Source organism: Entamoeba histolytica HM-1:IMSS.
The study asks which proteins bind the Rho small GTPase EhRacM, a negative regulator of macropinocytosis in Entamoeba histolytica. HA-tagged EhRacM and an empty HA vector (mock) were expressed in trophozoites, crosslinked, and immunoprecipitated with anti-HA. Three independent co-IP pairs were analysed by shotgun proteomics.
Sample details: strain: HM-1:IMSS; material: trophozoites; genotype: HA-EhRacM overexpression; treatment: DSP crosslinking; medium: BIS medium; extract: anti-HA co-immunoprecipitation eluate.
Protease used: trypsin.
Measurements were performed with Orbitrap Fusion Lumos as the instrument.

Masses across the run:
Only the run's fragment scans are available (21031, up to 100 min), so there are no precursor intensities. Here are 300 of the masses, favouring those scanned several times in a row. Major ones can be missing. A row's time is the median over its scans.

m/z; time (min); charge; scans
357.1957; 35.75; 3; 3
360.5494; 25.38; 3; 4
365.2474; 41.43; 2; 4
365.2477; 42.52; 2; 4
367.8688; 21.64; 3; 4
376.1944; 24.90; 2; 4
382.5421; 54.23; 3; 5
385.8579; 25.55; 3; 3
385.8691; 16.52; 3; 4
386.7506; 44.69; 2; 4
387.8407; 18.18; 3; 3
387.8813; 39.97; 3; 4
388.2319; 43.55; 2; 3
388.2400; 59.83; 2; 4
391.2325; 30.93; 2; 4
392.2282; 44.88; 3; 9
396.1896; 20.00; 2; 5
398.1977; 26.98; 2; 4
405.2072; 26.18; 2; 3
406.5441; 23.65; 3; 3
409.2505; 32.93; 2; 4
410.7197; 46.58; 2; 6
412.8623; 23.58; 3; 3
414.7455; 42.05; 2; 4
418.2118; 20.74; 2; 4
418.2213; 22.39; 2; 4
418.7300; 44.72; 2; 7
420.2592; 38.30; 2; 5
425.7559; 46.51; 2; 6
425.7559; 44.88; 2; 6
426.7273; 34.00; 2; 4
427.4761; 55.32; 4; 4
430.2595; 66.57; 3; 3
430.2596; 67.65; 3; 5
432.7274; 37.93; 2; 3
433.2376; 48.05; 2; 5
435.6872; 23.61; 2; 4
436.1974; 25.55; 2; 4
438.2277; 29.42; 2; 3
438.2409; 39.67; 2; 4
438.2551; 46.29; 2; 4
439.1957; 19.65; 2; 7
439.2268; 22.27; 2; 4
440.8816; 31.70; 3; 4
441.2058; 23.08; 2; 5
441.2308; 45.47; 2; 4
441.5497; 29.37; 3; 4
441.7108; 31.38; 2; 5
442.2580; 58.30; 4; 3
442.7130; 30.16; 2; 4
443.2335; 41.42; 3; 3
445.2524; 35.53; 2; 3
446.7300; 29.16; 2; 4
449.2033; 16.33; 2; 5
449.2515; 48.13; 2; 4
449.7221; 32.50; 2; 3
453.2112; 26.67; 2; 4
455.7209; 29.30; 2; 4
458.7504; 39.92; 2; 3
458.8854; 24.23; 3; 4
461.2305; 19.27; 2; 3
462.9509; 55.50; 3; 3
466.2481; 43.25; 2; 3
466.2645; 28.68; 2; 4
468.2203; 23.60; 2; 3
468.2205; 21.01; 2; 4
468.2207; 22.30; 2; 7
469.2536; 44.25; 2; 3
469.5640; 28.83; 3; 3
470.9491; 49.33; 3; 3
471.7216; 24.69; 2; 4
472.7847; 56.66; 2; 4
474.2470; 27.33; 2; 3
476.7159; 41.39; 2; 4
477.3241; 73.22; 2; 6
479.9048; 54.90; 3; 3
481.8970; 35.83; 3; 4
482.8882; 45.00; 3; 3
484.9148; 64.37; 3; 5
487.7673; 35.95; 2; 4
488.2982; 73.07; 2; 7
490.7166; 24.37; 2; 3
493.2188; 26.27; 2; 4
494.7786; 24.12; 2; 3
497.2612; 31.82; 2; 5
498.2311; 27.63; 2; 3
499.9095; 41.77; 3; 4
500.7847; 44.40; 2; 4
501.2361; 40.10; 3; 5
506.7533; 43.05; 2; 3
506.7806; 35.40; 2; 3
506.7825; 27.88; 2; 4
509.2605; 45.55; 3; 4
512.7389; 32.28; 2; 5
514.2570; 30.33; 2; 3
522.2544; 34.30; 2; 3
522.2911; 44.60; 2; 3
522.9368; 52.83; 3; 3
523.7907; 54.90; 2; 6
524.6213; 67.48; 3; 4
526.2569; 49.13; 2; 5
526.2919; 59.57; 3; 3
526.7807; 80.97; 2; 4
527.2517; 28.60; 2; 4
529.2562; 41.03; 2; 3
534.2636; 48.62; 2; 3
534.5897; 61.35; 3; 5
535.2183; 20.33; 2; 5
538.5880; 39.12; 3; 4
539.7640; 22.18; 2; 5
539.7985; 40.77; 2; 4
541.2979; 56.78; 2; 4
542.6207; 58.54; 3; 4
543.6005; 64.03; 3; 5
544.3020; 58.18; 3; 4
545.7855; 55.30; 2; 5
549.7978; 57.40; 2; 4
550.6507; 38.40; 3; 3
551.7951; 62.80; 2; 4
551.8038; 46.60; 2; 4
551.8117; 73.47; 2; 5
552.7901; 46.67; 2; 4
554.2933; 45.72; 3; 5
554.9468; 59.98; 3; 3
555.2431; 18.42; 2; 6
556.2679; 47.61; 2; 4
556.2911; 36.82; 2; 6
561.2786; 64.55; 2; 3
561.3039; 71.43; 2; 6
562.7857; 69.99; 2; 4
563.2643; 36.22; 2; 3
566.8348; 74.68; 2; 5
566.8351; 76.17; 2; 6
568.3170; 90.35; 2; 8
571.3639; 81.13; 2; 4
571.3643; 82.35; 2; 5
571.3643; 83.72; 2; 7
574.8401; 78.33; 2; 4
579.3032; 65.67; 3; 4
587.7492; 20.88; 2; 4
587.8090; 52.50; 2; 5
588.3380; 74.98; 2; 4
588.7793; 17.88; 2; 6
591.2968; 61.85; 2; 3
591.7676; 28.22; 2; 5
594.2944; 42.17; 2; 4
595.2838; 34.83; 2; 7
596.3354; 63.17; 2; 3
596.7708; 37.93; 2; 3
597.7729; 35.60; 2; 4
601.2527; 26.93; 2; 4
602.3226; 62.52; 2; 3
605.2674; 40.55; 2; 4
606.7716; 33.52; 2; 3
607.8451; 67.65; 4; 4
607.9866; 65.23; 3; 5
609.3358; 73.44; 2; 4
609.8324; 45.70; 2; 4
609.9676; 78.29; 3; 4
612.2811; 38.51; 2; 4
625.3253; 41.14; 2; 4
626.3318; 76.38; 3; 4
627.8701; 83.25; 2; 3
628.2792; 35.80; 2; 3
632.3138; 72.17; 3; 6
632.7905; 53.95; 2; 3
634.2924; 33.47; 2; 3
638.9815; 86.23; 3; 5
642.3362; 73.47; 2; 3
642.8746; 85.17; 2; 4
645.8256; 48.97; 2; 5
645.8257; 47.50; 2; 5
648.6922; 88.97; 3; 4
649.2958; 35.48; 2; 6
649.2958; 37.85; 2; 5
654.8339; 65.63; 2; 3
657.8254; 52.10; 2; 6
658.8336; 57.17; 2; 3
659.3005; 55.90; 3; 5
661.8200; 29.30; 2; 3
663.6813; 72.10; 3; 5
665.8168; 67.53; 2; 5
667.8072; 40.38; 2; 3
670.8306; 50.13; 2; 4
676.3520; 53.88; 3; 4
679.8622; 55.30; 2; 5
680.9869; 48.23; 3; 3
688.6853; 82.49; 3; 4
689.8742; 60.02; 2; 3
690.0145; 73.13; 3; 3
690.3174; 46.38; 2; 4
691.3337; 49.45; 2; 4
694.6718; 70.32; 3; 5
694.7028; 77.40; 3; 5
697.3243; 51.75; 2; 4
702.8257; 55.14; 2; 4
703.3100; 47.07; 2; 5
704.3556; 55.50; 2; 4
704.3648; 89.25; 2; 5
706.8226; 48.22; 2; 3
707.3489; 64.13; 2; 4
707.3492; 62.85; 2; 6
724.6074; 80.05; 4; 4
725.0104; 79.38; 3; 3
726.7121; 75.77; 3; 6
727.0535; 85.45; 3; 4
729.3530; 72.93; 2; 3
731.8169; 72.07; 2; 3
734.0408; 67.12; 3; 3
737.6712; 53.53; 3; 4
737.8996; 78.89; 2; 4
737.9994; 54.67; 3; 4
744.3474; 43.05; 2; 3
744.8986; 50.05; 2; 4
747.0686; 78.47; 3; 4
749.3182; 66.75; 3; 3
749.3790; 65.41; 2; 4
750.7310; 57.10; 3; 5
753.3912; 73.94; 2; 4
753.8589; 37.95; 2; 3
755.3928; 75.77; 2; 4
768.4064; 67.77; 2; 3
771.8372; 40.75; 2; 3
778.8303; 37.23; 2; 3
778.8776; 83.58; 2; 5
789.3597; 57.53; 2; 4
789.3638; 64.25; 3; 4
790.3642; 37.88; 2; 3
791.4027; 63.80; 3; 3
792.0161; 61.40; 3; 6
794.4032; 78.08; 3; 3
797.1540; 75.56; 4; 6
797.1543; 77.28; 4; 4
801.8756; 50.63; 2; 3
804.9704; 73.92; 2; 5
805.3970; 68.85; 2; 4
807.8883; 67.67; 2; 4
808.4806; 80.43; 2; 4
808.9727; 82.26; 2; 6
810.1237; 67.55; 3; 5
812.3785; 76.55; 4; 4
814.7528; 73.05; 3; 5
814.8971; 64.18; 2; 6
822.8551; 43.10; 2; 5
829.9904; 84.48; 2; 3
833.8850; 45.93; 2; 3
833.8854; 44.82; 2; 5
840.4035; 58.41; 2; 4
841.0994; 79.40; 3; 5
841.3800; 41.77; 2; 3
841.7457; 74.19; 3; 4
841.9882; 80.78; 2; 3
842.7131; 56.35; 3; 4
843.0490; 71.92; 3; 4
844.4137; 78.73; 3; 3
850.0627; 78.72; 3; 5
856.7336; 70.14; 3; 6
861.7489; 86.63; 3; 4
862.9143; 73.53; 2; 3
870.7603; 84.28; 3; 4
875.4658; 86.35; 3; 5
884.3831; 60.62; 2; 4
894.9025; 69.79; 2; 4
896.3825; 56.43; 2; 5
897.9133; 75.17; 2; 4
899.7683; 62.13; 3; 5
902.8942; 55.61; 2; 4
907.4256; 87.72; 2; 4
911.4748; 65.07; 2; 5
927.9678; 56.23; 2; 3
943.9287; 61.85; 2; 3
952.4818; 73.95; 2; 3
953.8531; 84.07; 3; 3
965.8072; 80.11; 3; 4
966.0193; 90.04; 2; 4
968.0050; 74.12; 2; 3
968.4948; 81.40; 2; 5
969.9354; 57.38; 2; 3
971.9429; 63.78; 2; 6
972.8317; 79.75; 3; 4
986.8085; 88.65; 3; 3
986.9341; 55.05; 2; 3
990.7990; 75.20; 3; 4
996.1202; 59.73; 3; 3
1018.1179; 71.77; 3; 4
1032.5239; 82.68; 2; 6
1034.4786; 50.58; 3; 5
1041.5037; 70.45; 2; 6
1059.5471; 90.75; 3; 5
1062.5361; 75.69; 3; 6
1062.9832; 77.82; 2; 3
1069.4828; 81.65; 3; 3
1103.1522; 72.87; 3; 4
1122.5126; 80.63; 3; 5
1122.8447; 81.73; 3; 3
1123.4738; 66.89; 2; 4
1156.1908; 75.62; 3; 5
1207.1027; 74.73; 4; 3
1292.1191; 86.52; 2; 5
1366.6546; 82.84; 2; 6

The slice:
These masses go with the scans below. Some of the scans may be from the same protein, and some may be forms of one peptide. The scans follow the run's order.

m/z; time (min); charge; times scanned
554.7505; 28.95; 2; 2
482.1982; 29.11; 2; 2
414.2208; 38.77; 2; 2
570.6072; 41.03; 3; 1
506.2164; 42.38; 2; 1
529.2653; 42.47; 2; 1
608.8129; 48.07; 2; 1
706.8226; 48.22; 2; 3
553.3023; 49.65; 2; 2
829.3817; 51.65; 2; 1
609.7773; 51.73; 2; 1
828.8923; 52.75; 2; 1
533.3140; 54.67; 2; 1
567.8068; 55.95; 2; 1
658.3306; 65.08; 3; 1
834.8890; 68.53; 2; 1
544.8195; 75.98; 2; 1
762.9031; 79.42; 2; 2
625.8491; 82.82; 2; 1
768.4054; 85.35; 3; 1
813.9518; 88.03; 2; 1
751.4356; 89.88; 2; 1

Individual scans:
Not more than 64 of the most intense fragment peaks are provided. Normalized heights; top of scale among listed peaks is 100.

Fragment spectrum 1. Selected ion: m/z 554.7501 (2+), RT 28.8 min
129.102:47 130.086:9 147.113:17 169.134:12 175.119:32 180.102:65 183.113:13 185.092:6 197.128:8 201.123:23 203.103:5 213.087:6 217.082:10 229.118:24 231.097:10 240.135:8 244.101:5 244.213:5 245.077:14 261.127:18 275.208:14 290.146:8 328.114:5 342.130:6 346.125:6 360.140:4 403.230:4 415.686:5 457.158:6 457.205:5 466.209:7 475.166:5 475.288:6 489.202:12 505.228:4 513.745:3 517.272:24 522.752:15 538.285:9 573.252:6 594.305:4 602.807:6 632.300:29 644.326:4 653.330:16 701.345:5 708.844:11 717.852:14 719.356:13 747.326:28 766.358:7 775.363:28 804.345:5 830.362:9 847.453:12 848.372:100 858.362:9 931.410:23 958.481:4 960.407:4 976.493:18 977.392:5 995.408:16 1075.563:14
Proposed sequence: IM[Oxidation]TDDNIDR, almost certain
Fragment assignments: 175.119: y1 +R, 290.146: y2 +D, 403.230: y3 +I, 517.272: y4 +N, 632.300: y5 +D, 747.326: y6 +D, 848.372: y7 +T, 995.408: y8 +M[Oxidation], 261.127: b2 +IM[Oxidation], 830.362: y7-H2O, 415.686: y7-H2O++, 931.410: y8-CH4SO, 977.392: y8-H2O, 489.202: y8-H2O++, 197.128: b2-CH4SO, 522.752: precursor-CH4SO++

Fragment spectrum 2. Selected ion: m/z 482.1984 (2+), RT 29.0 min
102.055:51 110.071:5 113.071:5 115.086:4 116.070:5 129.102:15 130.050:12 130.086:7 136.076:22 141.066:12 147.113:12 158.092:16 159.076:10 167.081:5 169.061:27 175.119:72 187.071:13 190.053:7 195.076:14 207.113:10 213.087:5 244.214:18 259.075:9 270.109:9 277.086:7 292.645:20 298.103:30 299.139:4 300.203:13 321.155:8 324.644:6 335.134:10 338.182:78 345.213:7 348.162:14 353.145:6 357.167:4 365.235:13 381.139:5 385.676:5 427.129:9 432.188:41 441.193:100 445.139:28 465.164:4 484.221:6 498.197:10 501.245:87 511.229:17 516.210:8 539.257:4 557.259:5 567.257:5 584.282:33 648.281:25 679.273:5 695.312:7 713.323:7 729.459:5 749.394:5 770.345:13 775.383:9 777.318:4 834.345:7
Proposed sequence: EGEM[Oxidation]YYR, almost certain
Fragment assignments: 175.119: y1 +R, 338.182: y2 +Y, 501.245: y3 +Y, 648.281: y4 +M[Oxidation], 324.644: y4++, 777.318: y5 +E, 834.345: y6 +G, 187.071: b2 +EG, 158.092: y1-NH3, 321.155: y2-NH3, 484.221: y3-NH3, 584.282: y4-CH4SO, 292.645: y4-CH4SO++, 713.323: y5-CH4SO, 770.345: y6-CH4SO, 169.061: b2-H2O, 298.103: b3-H2O, 445.139: b4-H2O, 102.055: a1, 159.076: a2, 259.075: int EM[Oxidation]-H2O, 277.086: int EM[Oxidation], 136.076: Y immonium

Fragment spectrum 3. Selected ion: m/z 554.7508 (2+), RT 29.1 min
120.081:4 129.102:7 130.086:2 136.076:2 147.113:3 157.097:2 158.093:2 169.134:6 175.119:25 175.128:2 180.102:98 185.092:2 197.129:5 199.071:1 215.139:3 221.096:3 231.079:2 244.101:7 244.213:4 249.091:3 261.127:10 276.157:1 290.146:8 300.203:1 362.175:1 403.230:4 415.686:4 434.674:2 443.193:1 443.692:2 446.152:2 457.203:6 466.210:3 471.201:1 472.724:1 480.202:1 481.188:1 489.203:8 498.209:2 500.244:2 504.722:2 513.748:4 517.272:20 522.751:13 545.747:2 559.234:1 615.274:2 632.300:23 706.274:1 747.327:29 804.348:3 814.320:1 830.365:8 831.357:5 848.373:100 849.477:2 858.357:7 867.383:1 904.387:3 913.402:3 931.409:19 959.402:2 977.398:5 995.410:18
The same precursor as scan 1 and at about the same time. Shared peaks include that scan's y1, y2, y3, y4, y5, y6, y7 and y8.
Proposed sequence: IM[Oxidation]TDDNIDR, almost certain
Fragment assignments: 175.119: y1 +R, 290.146: y2 +D, 403.230: y3 +I, 517.272: y4 +N, 632.300: y5 +D, 747.327: y6 +D, 848.373: y7 +T, 995.410: y8 +M[Oxidation], 498.209: y8++, 261.127: b2 +IM[Oxidation], 362.175: b3 +T, 706.274: b6 +DDN, 158.093: y1-NH3, 500.244: y4-NH3, 615.274: y5-NH3, 830.365: y7-H2O, 415.686: y7-H2O++, 931.409: y8-CH4SO, 977.398: y8-H2O, 466.210: y8-CH4SO++, 489.203: y8-H2O++, 197.129: b2-CH4SO, 522.751: precursor-CH4SO++, 545.747: precursor-H2O++, 221.096: int M[Oxidation]T-CO, 231.079: int M[Oxidation]T-H2O, 249.091: int M[Oxidation]T, 446.152: int TDDN

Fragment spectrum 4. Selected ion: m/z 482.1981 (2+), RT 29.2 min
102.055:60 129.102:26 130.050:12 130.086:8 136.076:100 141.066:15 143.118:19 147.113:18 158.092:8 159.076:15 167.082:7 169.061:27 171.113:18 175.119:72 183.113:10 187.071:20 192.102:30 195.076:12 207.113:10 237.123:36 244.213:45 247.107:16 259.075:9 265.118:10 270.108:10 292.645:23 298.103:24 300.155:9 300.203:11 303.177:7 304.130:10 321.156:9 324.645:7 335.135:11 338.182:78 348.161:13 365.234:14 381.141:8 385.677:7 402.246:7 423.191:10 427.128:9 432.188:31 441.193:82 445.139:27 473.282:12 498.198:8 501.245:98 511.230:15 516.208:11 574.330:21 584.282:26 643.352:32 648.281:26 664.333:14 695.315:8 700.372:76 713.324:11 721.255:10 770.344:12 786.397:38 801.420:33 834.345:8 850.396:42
The same precursor as scan 2 and at about the same time. Shared peaks include that scan's b2, y1, y2, y3, y4, y4++ and y6.
Proposed sequence: EGEM[Oxidation]YYR, almost certain
Fragment assignments: 175.119: y1 +R, 338.182: y2 +Y, 501.245: y3 +Y, 648.281: y4 +M[Oxidation], 324.645: y4++, 834.345: y6 +GE, 187.071: b2 +EG, 158.092: y1-NH3, 321.156: y2-NH3, 584.282: y4-CH4SO, 292.645: y4-CH4SO++, 713.324: y5-CH4SO, 770.344: y6-CH4SO, 169.061: b2-H2O, 298.103: b3-H2O, 445.139: b4-H2O, 102.055: a1, 159.076: a2, 136.076: Y immonium
Looks chimeric with: IGELQM[Oxidation]EK (2+, m/z 482.25): 147.113: y1, 171.113: b2, 300.155: b3, 423.191: y3, 664.333: y5, 850.396: y7

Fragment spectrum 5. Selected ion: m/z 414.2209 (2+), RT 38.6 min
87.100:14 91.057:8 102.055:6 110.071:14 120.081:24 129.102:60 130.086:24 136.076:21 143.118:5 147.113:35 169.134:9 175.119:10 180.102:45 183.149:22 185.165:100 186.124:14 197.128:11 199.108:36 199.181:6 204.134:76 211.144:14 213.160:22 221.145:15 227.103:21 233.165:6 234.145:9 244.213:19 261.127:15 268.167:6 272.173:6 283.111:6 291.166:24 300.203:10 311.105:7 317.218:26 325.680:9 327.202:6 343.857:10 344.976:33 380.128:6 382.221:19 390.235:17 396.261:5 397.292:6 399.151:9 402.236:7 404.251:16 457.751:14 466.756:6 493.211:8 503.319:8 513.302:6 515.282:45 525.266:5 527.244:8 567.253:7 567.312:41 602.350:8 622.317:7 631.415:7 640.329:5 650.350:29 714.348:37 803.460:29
Proposed sequence: IM[Oxidation]YSIGK, almost certain
Fragment assignments: 147.113: y1 +K, 204.134: y2 +G, 317.218: y3 +I, 404.251: y4 +S, 567.312: y5 +Y, 714.348: y6 +M[Oxidation], 261.127: b2 +IM[Oxidation], 129.102: y1-H2O, 130.086: y1-NH3, 186.124: y2-H2O, 650.350: y6-CH4SO, 197.128: b2-CH4SO, 493.211: b4-H2O, 382.221: precursor-CH4SO++, 136.076: Y immonium
Looks chimeric with: LVPEGDKLVGSK (3+, m/z 414.57): 213.160: b2, 234.145: y2, 291.166: y3, 390.235: y4, 503.319: y5, 631.415: y6, 803.460: y8

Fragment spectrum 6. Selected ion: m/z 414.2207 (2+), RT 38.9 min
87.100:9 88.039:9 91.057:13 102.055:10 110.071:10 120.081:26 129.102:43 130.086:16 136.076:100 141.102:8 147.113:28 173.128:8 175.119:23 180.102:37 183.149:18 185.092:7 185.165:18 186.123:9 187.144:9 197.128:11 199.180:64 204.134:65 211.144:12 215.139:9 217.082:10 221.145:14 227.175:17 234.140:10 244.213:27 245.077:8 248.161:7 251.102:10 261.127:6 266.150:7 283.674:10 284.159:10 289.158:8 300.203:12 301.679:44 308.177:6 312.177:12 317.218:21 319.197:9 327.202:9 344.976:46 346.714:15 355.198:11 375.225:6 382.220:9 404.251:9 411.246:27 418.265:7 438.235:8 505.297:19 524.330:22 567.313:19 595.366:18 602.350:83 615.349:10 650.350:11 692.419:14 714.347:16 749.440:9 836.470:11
The same precursor as scan 5 and at about the same time. Shared peaks include scan 5's b2, y1, y2, y3, y4, y5 and y6.
Proposed sequence: IM[Oxidation]YSIGK, almost certain
Fragment assignments: 147.113: y1 +K, 204.134: y2 +G, 317.218: y3 +I, 404.251: y4 +S, 567.313: y5 +Y, 284.159: y5++, 714.347: y6 +M[Oxidation], 261.127: b2 +IM[Oxidation], 129.102: y1-H2O, 130.086: y1-NH3, 186.123: y2-H2O, 650.350: y6-CH4SO, 197.128: b2-CH4SO, 382.220: precursor-CH4SO++, 136.076: Y immonium

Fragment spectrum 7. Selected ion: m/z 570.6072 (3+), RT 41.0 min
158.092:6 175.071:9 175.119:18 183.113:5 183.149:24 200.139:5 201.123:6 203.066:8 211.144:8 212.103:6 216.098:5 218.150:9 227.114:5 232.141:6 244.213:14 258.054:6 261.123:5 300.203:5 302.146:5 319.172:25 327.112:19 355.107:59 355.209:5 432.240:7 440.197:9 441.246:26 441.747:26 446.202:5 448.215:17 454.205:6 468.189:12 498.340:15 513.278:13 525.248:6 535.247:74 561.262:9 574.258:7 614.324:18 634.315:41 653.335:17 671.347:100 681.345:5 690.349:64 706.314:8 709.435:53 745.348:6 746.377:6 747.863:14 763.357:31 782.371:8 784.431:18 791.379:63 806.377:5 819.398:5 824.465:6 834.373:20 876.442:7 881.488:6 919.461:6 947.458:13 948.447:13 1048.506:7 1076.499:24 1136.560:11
Proposed sequence: GASDSRPYIEVSESGR, almost certain
Fragment assignments: 175.119: y1 +R, 232.141: y2 +G, 319.172: y3 +S, 448.215: y4 +E, 535.247: y5 +S, 634.315: y6 +V, 763.357: y7 +E, 876.442: y8 +I, 1136.560: y10 +PY, 690.349: y12++ +SR, 747.863: y13++ +D, 791.379: y14++ +S, 216.098: b3 +GAS, 574.258: b6 +DSR, 834.373: b8 +PY, 947.458: b9 +I, 1076.499: b10 +E, 158.092: y1-NH3, 302.146: y3-NH3, 745.348: y7-H2O, 681.345: y12-H2O++, 782.371: y14-H2O++, 806.377: a8, 919.461: a9, 1048.506: a10, 175.071: int SD-CO, 203.066: int SD, 261.123: int PY, 446.202: int SDSR

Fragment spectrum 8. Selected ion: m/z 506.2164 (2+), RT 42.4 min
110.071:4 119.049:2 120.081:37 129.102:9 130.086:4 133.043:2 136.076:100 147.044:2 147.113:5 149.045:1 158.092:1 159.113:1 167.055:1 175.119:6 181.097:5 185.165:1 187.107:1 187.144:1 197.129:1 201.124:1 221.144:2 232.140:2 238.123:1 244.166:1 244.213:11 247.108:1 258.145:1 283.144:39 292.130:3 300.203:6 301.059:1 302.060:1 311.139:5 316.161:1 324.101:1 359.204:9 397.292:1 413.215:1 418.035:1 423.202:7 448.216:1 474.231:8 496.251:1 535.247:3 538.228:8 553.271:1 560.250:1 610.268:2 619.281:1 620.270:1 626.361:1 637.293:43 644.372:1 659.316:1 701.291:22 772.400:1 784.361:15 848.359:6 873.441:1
Proposed sequence: YFYDTM[Oxidation]R, almost certain
Fragment assignments: 175.119: y1 +R, 423.202: y3 +TM[Oxidation], 538.228: y4 +D, 701.291: y5 +Y, 848.359: y6 +F, 311.139: b2 +YF, 158.092: y1-NH3, 359.204: y3-CH4SO, 474.231: y4-CH4SO, 637.293: y5-CH4SO, 784.361: y6-CH4SO, 283.144: a2, 120.081: F immonium, 136.076: Y immonium

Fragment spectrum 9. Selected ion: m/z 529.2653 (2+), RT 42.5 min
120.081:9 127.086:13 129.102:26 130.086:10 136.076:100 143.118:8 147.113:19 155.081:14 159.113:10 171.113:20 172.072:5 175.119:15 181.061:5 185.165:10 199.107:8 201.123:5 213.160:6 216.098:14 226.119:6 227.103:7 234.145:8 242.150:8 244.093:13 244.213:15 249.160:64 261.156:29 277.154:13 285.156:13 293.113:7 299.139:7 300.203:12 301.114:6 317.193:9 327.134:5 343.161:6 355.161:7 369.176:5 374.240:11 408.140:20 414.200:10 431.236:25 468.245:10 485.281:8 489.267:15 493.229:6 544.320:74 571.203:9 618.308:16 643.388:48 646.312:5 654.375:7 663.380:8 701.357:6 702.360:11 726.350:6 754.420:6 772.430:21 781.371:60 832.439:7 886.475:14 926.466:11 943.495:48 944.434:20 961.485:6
Proposed sequence: IYYEDINK, almost certain
Fragment assignments: 147.113: y1 +K, 261.156: y2 +N, 374.240: y3 +I, 489.267: y4 +D, 618.308: y5 +E, 781.371: y6 +Y, 944.434: y7 +Y, 277.154: b2 +IY, 129.102: y1-H2O, 130.086: y1-NH3, 249.160: a2, 343.161: int DIN, 408.140: int YED, 571.203: int YYED, 136.076: Y immonium
Looks chimeric with: LGNEVLNAAR (2+, m/z 528.79): 171.113: b2, 175.119: y1, 285.156: b3, 317.193: y3, 414.200: b4, 431.236: y4, 544.320: y5, 643.388: y6, 772.430: y7, 886.475: y8, 943.495: y9

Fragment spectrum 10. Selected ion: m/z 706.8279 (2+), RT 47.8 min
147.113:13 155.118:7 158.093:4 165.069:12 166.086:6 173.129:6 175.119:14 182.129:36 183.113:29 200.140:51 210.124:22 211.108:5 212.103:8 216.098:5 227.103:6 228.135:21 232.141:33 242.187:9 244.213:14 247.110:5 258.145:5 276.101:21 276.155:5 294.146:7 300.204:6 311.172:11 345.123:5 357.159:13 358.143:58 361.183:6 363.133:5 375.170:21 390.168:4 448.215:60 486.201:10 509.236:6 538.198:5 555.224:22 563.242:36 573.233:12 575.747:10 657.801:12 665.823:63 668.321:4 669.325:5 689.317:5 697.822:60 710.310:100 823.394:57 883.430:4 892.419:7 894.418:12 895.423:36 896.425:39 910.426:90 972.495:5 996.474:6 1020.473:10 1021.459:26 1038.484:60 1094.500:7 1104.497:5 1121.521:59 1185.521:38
Proposed sequence: QVM[Oxidation]QSIFDSEGR, almost certain
Fragment assignments: 175.119: y1 +R, 232.141: y2 +G, 361.183: y3 +E, 448.215: y4 +S, 563.242: y5 +D, 710.310: y6 +F, 823.394: y7 +I, 910.426: y8 +S, 1038.484: y9 +Q, 1185.521: y10 +M[Oxidation], 228.135: b2 +QV, 375.170: b3 +M[Oxidation], 158.093: y1-NH3, 892.419: y8-H2O, 1020.473: y9-H2O, 1021.459: y9-NH3, 1121.521: y10-CH4SO, 210.124: b2-H2O, 211.108: b2-NH3, 311.172: b3-CH4SO, 357.159: b3-H2O, 358.143: b3-NH3, 486.201: b4-NH3, 573.233: b5-NH3, 200.140: a2, 697.822: precursor-H2O++, 216.098: int QS, 247.110: int VM[Oxidation], 276.101: int M[Oxidation]Q, 345.123: int M[Oxidation]QS-H2O, 363.133: int M[Oxidation]QS

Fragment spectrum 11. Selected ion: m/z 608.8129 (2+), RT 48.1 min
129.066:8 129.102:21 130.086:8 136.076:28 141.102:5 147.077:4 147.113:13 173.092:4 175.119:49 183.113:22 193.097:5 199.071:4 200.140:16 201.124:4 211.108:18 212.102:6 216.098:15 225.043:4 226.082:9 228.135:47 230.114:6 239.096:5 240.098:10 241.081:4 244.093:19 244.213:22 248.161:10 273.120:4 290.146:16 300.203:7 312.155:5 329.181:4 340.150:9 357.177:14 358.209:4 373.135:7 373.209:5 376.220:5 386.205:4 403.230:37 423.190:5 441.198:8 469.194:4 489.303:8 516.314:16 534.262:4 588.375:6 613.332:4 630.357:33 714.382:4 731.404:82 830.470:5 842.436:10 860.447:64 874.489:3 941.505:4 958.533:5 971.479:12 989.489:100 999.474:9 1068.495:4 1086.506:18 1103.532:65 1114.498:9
Proposed sequence: INEETNILDR, almost certain
Fragment assignments: 175.119: y1 +R, 290.146: y2 +D, 403.230: y3 +L, 516.314: y4 +I, 630.357: y5 +N, 731.404: y6 +T, 860.447: y7 +E, 989.489: y8 +E, 1103.532: y9 +N, 228.135: b2 +IN, 357.177: b3 +E, 273.120: y2-NH3, 386.205: y3-NH3, 613.332: y5-NH3, 714.382: y6-NH3, 842.436: y7-H2O, 971.479: y8-H2O, 1086.506: y9-NH3, 211.108: b2-NH3, 340.150: b3-NH3, 469.194: b4-NH3, 200.140: a2, 329.181: a3, 216.098: int TN, 226.082: int NE-H2O, 244.093: int NE, 373.135: int NEE

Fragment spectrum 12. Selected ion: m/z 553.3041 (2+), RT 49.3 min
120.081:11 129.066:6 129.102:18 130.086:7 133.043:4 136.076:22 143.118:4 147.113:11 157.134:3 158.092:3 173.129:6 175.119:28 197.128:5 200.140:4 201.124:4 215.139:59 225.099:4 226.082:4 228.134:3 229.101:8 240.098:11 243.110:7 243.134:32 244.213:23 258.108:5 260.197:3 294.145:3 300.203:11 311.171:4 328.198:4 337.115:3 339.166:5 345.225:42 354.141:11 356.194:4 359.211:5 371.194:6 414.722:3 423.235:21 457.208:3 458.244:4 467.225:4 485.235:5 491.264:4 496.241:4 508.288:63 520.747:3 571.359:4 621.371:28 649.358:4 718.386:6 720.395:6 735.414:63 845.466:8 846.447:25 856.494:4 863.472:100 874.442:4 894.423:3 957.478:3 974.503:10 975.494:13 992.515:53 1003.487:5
Proposed sequence: IEQNLYGIR, almost certain
Fragment assignments: 175.119: y1 +R, 345.225: y3 +GI, 508.288: y4 +Y, 621.371: y5 +L, 735.414: y6 +N, 863.472: y7 +Q, 992.515: y8 +E, 243.134: b2 +IE, 371.194: b3 +Q, 485.235: b4 +N, 158.092: y1-NH3, 328.198: y3-NH3, 491.264: y4-NH3, 718.386: y6-NH3, 846.447: y7-NH3, 974.503: y8-H2O, 975.494: y8-NH3, 467.225: b4-H2O, 215.139: a2, 200.140: int NL-CO, 228.134: int NL, 240.098: int EQ-H2O, 243.110: int QN, 258.108: int EQ, 356.194: int QNL, 136.076: Y immonium

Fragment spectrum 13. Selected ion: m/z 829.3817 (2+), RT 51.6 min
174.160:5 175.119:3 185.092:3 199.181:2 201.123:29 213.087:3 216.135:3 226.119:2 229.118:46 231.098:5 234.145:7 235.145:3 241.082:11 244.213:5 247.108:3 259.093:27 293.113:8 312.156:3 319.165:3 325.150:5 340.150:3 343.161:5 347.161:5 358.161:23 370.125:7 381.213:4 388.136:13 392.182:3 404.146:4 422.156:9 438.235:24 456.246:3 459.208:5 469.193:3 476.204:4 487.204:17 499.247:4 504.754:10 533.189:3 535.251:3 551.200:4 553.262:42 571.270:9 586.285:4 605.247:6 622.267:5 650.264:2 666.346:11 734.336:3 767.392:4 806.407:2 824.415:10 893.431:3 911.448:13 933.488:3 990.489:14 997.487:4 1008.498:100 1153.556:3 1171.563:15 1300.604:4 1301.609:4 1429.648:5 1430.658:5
Proposed sequence: VEEEYPSGTIN[Deamidated]GFSK, almost certain
Fragment assignments: 234.145: y2 +SK, 381.213: y3 +F, 438.235: y4 +G, 553.262: y5 +N[Deamidated], 666.346: y6 +I, 767.392: y7 +T, 824.415: y8 +G, 911.448: y9 +S, 1008.498: y10 +P, 504.754: y10++, 1171.563: y11 +Y, 586.285: y11++, 1300.604: y12 +E, 1429.648: y13 +E, 229.118: b2 +VE, 358.161: b3 +E, 487.204: b4 +E, 650.264: b5 +Y, 216.135: y2-H2O, 535.251: y5-H2O, 806.407: y8-H2O, 893.431: y9-H2O, 990.489: y10-H2O, 1153.556: y11-H2O, 340.150: b3-H2O, 469.193: b4-H2O, 201.123: a2, 459.208: a4, 185.092: int PS, 231.098: int EE-CO, 241.082: int EE-H2O, 259.093: int EE, 293.113: int EY, 343.161: int PSGT, 370.125: int EEE-H2O, 388.136: int EEE, 404.146: int EEY-H2O, 422.156: int EEY, 456.246: int PSGTI, 551.200: int EEEY, 571.270: int PSGTIN[Deamidated], 1301.609: y12 isotope, 1430.658: y13 isotope

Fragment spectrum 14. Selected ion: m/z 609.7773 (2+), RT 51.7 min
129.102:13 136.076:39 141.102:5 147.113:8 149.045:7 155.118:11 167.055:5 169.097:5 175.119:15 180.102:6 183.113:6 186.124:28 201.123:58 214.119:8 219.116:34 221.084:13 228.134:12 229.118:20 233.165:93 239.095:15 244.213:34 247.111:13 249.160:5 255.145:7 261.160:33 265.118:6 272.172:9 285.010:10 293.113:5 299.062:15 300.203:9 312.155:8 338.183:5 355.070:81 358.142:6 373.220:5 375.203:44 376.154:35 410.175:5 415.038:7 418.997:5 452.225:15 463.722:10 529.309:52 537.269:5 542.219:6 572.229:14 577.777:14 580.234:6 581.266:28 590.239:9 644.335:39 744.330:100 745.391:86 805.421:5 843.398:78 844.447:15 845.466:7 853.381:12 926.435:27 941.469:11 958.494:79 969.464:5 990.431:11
Proposed sequence: DLM[Oxidation]VYENYR, almost certain
Fragment assignments: 175.119: y1 +R, 338.183: y2 +Y, 452.225: y3 +N, 581.266: y4 +E, 744.330: y5 +Y, 843.398: y6 +V, 990.431: y7 +M[Oxidation], 229.118: b2 +DL, 376.154: b3 +M[Oxidation], 926.435: y7-CH4SO, 312.155: b3-CH4SO, 358.142: b3-H2O, 201.123: a2, 577.777: precursor-CH4SO++, 410.175: int M[Oxidation]VY, 136.076: Y immonium

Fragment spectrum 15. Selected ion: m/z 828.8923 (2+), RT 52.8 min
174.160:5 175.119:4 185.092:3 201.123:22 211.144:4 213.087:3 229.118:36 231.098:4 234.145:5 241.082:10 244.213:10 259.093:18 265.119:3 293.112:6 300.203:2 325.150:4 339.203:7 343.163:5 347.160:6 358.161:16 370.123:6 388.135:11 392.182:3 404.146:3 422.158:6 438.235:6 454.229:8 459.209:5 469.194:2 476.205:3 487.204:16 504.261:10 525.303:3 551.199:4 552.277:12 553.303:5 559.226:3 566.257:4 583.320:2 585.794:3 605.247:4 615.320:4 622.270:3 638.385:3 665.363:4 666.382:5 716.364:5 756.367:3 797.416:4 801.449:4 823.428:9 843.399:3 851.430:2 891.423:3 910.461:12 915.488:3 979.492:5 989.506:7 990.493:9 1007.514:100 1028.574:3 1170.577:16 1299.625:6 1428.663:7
Relative to scan 13, the neutral mass is about 0.98 Da lighter. The peaks in common include that scan's b2, b3, b4, y2 and y4. Moved by the same mass: scan 13's y5 to 552.277, y6 to 665.363, y8 to 823.428, y9 to 910.461, y10 to 1007.514.
Proposed sequence: VEEEYPSGTINGFSK, almost certain
Fragment assignments: 234.145: y2 +SK, 438.235: y4 +GF, 552.277: y5 +N, 665.363: y6 +I, 823.428: y8 +GT, 910.461: y9 +S, 1007.514: y10 +P, 504.261: y10++, 1170.577: y11 +Y, 585.794: y11++, 1299.625: y12 +E, 1428.663: y13 +E, 229.118: b2 +VE, 358.161: b3 +E, 487.204: b4 +E, 989.506: y10-H2O, 990.493: y10-NH3, 469.194: b4-H2O, 201.123: a2, 459.209: a4, 185.092: int PS, 231.098: int EE-CO, 241.082: int EE-H2O, 259.093: int EE, 265.119: int EY-CO, 293.112: int EY, 343.163: int PSGT, 370.123: int EEE-H2O, 388.135: int EEE, 404.146: int EEY-H2O, 422.158: int EEY, 551.199: int EEEY

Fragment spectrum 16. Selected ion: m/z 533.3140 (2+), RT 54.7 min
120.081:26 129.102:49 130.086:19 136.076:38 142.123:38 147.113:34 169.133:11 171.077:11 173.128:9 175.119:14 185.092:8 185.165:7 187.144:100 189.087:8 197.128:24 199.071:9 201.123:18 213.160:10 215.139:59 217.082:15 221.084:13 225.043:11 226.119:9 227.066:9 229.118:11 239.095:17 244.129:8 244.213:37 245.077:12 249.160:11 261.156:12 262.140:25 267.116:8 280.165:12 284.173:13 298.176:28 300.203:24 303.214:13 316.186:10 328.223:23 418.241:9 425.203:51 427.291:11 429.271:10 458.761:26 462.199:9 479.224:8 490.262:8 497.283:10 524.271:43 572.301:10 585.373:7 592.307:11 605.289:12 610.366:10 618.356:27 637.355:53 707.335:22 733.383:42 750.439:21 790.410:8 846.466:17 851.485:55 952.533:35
Proposed sequence: ITTIIVYDK, almost certain
Fragment assignments: 147.113: y1 +K, 262.140: y2 +D, 425.203: y3 +Y, 524.271: y4 +V, 637.355: y5 +I, 750.439: y6 +I, 851.485: y7 +T, 952.533: y8 +T, 215.139: b2 +IT, 316.186: b3 +T, 429.271: b4 +I, 129.102: y1-H2O, 130.086: y1-NH3, 244.129: y2-H2O, 197.128: b2-H2O, 298.176: b3-H2O, 187.144: a2, 185.165: int IV-CO, 213.160: int IV, 328.223: int TII, 427.291: int TIIV, 136.076: Y immonium

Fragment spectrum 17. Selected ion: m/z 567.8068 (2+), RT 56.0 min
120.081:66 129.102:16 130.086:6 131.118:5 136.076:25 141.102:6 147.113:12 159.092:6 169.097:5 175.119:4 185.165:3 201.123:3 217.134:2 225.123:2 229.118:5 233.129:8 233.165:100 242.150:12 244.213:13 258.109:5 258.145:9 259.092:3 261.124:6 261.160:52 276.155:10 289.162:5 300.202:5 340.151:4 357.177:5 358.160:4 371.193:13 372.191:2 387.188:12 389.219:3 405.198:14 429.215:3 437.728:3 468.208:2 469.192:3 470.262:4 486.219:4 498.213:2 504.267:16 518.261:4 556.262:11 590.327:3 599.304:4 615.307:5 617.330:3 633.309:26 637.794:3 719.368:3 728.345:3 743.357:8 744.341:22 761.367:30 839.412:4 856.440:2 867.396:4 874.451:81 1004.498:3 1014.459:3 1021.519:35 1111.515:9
Proposed sequence: IFLQEVEEK, almost certain
Fragment assignments: 147.113: y1 +K, 276.155: y2 +E, 405.198: y3 +E, 504.267: y4 +V, 633.309: y5 +E, 761.367: y6 +Q, 874.451: y7 +L, 437.728: y7++, 1021.519: y8 +F, 261.160: b2 +IF, 129.102: y1-H2O, 130.086: y1-NH3, 258.145: y2-H2O, 387.188: y3-H2O, 743.357: y6-H2O, 744.341: y6-NH3, 856.440: y7-H2O, 429.215: y7-NH3++, 1004.498: y8-NH3, 233.165: a2, 201.123: int EV-CO, 229.118: int EV, 242.150: int LQ, 258.109: int QE, 259.092: int EE, 340.151: int EVE-H2O, 357.177: int QEV, 358.160: int EVE, 371.193: int LQE, 389.219: int FLQ, 470.262: int LQEV, 486.219: int QEVE, 518.261: int FLQE, 120.081: F immonium

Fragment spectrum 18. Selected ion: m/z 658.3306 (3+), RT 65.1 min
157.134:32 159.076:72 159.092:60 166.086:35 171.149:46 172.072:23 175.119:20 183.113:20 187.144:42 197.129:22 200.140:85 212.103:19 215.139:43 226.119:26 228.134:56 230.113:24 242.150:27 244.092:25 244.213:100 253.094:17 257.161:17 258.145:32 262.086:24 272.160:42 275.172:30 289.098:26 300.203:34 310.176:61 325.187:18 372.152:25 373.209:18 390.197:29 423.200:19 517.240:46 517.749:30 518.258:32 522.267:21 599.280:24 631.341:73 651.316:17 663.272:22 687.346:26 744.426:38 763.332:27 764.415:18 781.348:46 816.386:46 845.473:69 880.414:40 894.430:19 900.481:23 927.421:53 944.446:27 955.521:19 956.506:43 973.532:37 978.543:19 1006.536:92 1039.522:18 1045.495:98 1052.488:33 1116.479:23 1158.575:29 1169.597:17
Proposed sequence: NLNEQC[Carbamidomethyl]QIQTLLQDQK, almost certain
Fragment assignments: 275.172: y2 +QK, 390.197: y3 +D, 518.258: y4 +Q, 631.341: y5 +L, 744.426: y6 +L, 845.473: y7 +T, 973.532: y8 +Q, 228.134: b2 +NL, 599.280: b5 +NEQ, 257.161: y2-H2O, 258.145: y2-NH3, 955.521: y8-H2O, 956.506: y8-NH3, 200.140: a2, 372.152: int NEQ

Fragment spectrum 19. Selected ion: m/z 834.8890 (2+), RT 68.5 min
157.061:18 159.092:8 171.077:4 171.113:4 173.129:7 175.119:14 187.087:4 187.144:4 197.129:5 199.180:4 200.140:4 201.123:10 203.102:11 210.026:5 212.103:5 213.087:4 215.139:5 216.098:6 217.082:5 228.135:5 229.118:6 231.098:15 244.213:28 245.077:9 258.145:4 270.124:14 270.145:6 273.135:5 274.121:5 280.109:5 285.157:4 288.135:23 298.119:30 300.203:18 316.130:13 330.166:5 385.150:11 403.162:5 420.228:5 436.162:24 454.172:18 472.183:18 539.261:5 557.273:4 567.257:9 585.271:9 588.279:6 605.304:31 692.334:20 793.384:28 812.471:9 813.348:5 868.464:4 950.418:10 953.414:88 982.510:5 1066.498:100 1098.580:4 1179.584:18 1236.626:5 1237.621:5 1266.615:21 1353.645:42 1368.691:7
Proposed sequence: EWSSIIC[Carbamidomethyl]TSPGFER, almost certain
Fragment assignments: 175.119: y1 +R, 605.304: y5, 692.334: y6 +S, 793.384: y7 +T, 953.414: y8 +C[Carbamidomethyl], 1066.498: y9 +I, 1179.584: y10 +I, 1266.615: y11 +S, 1353.645: y12 +S, 316.130: b2 +EW, 403.162: b3 +S, 588.279: y5-NH3, 298.119: b2-H2O, 385.150: b3-H2O, 472.183: b4-H2O, 585.271: b5-H2O, 288.135: a2, 173.129: int SI-CO, 201.123: int SI, 274.121: int WS, 159.092: W immonium

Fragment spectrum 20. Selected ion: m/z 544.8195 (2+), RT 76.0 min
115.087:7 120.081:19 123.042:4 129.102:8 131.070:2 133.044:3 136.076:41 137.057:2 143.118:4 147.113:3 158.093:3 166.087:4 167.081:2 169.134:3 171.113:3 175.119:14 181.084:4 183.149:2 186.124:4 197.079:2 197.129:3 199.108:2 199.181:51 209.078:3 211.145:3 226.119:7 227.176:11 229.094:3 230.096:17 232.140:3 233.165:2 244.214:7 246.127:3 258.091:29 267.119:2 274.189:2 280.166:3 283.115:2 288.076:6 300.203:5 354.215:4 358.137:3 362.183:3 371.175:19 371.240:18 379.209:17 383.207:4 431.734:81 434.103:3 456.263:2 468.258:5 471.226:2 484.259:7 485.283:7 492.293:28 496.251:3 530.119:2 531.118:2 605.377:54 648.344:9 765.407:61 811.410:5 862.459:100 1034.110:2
Proposed sequence: LLPC[Carbamidomethyl]LIFGR, almost certain
Fragment assignments: 175.119: y1 +R, 232.140: y2 +G, 379.209: y3 +F, 492.293: y4 +I, 605.377: y5 +L, 765.407: y6 +C[Carbamidomethyl], 383.207: y6++, 862.459: y7 +P, 431.734: y7++, 227.176: b2 +LL, 484.259: b4 +PC[Carbamidomethyl], 158.093: y1-NH3, 362.183: y3-NH3, 199.181: a2, 456.263: a4, 183.149: int LP-CO, 211.145: int LP, 230.096: int PC[Carbamidomethyl]-CO, 258.091: int PC[Carbamidomethyl], 371.175: int LPC[Carbamidomethyl], 120.081: F immonium, 133.044: C(cam) immonium

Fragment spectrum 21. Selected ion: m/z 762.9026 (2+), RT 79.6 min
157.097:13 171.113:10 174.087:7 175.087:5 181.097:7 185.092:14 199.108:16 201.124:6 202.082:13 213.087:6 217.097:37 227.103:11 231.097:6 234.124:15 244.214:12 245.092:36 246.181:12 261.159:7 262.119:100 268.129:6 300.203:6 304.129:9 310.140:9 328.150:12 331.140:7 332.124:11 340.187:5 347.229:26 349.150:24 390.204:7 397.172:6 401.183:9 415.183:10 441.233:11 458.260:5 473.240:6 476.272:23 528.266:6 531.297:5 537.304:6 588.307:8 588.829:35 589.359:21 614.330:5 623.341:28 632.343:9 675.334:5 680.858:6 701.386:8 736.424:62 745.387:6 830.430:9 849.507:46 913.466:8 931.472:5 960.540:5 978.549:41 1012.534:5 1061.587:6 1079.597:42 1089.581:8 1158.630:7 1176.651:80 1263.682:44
Proposed sequence: FNSPTEIFLETVK, almost certain
Fragment assignments: 246.181: y2 +VK, 347.229: y3 +T, 476.272: y4 +E, 589.359: y5 +L, 736.424: y6 +F, 849.507: y7 +I, 978.549: y8 +E, 1079.597: y9 +T, 1176.651: y10 +P, 588.829: y10++, 1263.682: y11 +S, 632.343: y11++, 262.119: b2 +FN, 349.150: b3 +S, 458.260: y4-H2O, 960.540: y8-H2O, 1061.587: y9-H2O, 531.297: y9-H2O++, 1158.630: y10-H2O, 623.341: y11-H2O++, 680.858: y12-NH3++, 245.092: b2-NH3, 331.140: b3-H2O, 332.124: b3-NH3, 234.124: a2, 157.097: int SP-CO, 171.113: int PT-CO, 174.087: int NS-CO, 181.097: int PT-H2O, 185.092: int SP, 199.108: int PT, 201.124: int TV, 202.082: int NS, 213.087: int TE-H2O, 231.097: int TE, 261.159: int IF, 310.140: int PTE-H2O, 328.150: int PTE, 390.204: int EIF, 415.183: int SPTE, 441.233: int PTEI, 588.307: int PTEIF, 701.386: int PTEIFL

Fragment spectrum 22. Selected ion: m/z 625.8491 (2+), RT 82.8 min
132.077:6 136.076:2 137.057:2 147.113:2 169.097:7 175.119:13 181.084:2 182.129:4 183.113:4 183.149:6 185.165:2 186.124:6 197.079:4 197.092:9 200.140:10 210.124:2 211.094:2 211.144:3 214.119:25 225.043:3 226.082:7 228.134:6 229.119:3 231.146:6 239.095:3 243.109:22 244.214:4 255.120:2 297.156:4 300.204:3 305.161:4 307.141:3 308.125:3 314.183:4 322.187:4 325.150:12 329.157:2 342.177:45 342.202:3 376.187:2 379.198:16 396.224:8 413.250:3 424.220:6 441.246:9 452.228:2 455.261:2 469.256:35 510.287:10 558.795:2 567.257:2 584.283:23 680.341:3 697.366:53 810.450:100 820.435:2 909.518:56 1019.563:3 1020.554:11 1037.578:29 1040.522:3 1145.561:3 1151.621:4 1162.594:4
Proposed sequence: VNQVILDFFR, almost certain
Fragment assignments: 175.119: y1 +R, 322.187: y2 +F, 469.256: y3 +F, 584.283: y4 +D, 697.366: y5 +L, 810.450: y6 +I, 909.518: y7 +V, 455.261: y7++, 1037.578: y8 +Q, 1151.621: y9 +N, 214.119: b2 +VN, 342.177: b3 +Q, 441.246: b4 +V, 305.161: y2-NH3, 452.228: y3-NH3, 567.257: y4-NH3, 680.341: y5-NH3, 1019.563: y8-H2O, 1020.554: y8-NH3, 510.287: y8-H2O++, 197.092: b2-NH3, 325.150: b3-NH3, 424.220: b4-NH3, 186.124: a2, 314.183: a3, 413.250: a4, 200.140: int QV-CO, 228.134: int QV, 229.119: int LD, 243.109: int NQ, 342.202: int ILD, 376.187: int LDF

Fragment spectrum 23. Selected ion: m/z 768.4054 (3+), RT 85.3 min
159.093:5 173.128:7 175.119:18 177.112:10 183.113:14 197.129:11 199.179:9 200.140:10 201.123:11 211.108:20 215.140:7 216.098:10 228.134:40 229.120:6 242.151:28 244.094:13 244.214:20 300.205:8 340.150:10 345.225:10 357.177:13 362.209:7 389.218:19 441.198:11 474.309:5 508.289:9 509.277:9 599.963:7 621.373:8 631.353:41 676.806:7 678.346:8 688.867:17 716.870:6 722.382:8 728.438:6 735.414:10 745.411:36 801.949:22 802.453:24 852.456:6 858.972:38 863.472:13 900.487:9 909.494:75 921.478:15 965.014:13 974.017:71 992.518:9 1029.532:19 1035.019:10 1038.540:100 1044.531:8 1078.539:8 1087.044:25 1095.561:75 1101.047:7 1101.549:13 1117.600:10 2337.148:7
Compared with scan 11, the neutral mass is about 1086.58 Da heavier. The peaks in common include that scan's b2, b3 and y1.
Proposed sequence: INEETNILDRIEQNLYGIR, almost certain
Fragment assignments: 175.119: y1 +R, 345.225: y3 +GI, 508.289: y4 +Y, 621.373: y5 +L, 735.414: y6 +N, 863.472: y7 +Q, 992.518: y8 +E, 631.353: y10++ +RI, 688.867: y11++ +D, 745.411: y12++ +L, 801.949: y13++ +I, 858.972: y14++ +N, 909.494: y15++ +T, 974.017: y16++ +E, 1038.540: y17++ +E, 1095.561: y18++ +N, 228.134: b2 +IN, 357.177: b3 +E, 900.487: y15-H2O++, 965.014: y16-H2O++, 1029.532: y17-H2O++, 1087.044: y18-NH3++, 211.108: b2-NH3, 340.150: b3-NH3, 200.140: a2, 201.123: int LD-CO, 216.098: int TN, 229.120: int LD, 244.094: int NE, 802.453: y13++ isotope

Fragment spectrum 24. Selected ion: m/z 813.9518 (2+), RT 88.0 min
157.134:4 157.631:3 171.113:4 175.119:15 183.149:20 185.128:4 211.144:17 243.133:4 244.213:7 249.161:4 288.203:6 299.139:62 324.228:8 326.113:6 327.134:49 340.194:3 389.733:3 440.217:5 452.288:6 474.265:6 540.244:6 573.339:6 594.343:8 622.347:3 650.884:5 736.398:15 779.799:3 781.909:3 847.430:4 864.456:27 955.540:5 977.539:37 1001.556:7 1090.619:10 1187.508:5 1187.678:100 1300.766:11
Proposed sequence: YYLPIIQYVGELR, almost certain
Fragment assignments: 175.119: y1 +R, 288.203: y2 +L, 474.265: y4 +GE, 573.339: y5 +V, 736.398: y6 +Y, 864.456: y7 +Q, 977.539: y8 +I, 1090.619: y9 +I, 1187.678: y10 +P, 594.343: y10++, 1300.766: y11 +L, 650.884: y11++, 327.134: b2 +YY, 440.217: b3 +L, 847.430: y7-NH3, 299.139: a2, 183.149: int LP-CO, 211.144: int LP, 243.133: int EL, 324.228: int LPI, 452.288: int PIIQ

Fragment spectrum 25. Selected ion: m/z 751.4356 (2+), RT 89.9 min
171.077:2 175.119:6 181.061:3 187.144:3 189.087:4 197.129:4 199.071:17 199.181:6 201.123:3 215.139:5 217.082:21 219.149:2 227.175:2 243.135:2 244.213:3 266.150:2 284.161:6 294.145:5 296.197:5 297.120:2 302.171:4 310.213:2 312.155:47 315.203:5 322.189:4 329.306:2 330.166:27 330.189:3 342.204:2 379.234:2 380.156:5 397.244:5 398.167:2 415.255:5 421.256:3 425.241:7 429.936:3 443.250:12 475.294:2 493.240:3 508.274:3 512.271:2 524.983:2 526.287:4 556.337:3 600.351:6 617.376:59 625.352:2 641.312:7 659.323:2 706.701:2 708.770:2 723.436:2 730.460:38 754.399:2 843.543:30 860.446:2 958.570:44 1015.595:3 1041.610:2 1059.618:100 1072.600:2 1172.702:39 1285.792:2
Proposed sequence: ESIITDIIPVVFR, almost certain
Fragment assignments: 175.119: y1 +R, 322.189: y2 +F, 421.256: y3 +V, 617.376: y5 +PV, 730.460: y6 +I, 843.543: y7 +I, 958.570: y8 +D, 1059.618: y9 +T, 1172.702: y10 +I, 1285.792: y11 +I, 217.082: b2 +ES, 330.166: b3 +I, 443.250: b4 +I, 659.323: b6 +TD, 600.351: y5-NH3, 1041.610: y9-H2O, 199.071: b2-H2O, 312.155: b3-H2O, 425.241: b4-H2O, 526.287: b5-H2O, 641.312: b6-H2O, 754.399: b7-H2O, 189.087: a2, 302.171: a3, 415.255: a4, 187.144: int IT-CO, 197.129: int PV, 199.181: int II-CO, 201.123: int SI, 215.139: int IT, 227.175: int II, 296.197: int PVV, 310.213: int IPV, 342.204: int DII

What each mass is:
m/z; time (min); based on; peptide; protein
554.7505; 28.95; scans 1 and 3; IM[Oxidation]TDDNIDR; Uncharacterized protein (C4M7F7)
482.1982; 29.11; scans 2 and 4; EGEM[Oxidation]YYR; Uncharacterized protein (C4M7F7)
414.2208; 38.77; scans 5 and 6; IM[Oxidation]YSIGK; Uncharacterized protein (C4M7F7)
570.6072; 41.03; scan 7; GASDSRPYIEVSESGR; Uncharacterized protein (C4M7F7)
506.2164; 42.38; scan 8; YFYDTM[Oxidation]R; Uncharacterized protein (C4M7F7)
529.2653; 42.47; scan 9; IYYEDINK; Uncharacterized protein (C4M7F7)
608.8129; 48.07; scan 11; INEETNILDR; Uncharacterized protein (C4M7F7)
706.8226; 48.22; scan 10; QVM[Oxidation]QSIFDSEGR; Uncharacterized protein (C4M7F7)
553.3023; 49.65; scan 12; IEQNLYGIR; Uncharacterized protein (C4M7F7)
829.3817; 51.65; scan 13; VEEEYPSGTIN[Deamidated]GFSK; Uncharacterized protein (C4M7F7)
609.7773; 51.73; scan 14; DLM[Oxidation]VYENYR; Uncharacterized protein (C4M7F7)
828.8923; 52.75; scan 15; VEEEYPSGTINGFSK; Uncharacterized protein (C4M7F7)
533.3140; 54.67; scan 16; ITTIIVYDK; Uncharacterized protein (C4M7F7)
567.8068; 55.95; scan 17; IFLQEVEEK; Uncharacterized protein (C4M7F7)
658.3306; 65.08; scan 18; NLNEQC[Carbamidomethyl]QIQTLLQDQK; Uncharacterized protein (C4M7F7)
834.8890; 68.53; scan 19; EWSSIIC[Carbamidomethyl]TSPGFER; Uncharacterized protein (C4M7F7)
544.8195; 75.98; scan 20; LLPC[Carbamidomethyl]LIFGR; Uncharacterized protein (C4M7F7)
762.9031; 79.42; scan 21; FNSPTEIFLETVK; Uncharacterized protein (C4M7F7)
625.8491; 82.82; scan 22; VNQVILDFFR; Uncharacterized protein (C4M7F7)
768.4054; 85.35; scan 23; INEETNILDRIEQNLYGIR; Uncharacterized protein (C4M7F7)
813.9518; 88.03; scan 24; YYLPIIQYVGELR; Uncharacterized protein (C4M7F7)
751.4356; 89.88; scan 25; ESIITDIIPVVFR; Uncharacterized protein (C4M7F7)

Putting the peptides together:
- Scans 1, 2, 3, 4, 5, 6, 7, 8, 9, 10, 11, 12, 13, 14, 15, 16, 17, 18, 19, 20, 21, 22, 23, 24 and 25: 21 peptides of Uncharacterized protein (EHI_035980, C4M7F7). These scans cover residues 16-37, 180-195, 259-265, 299-307, 320-328, 332-343, 396-409, 416-424, 482-499, 505-522, 533-564, 655-661, 668-680, 734-746 and 836-851 of its 875 residues.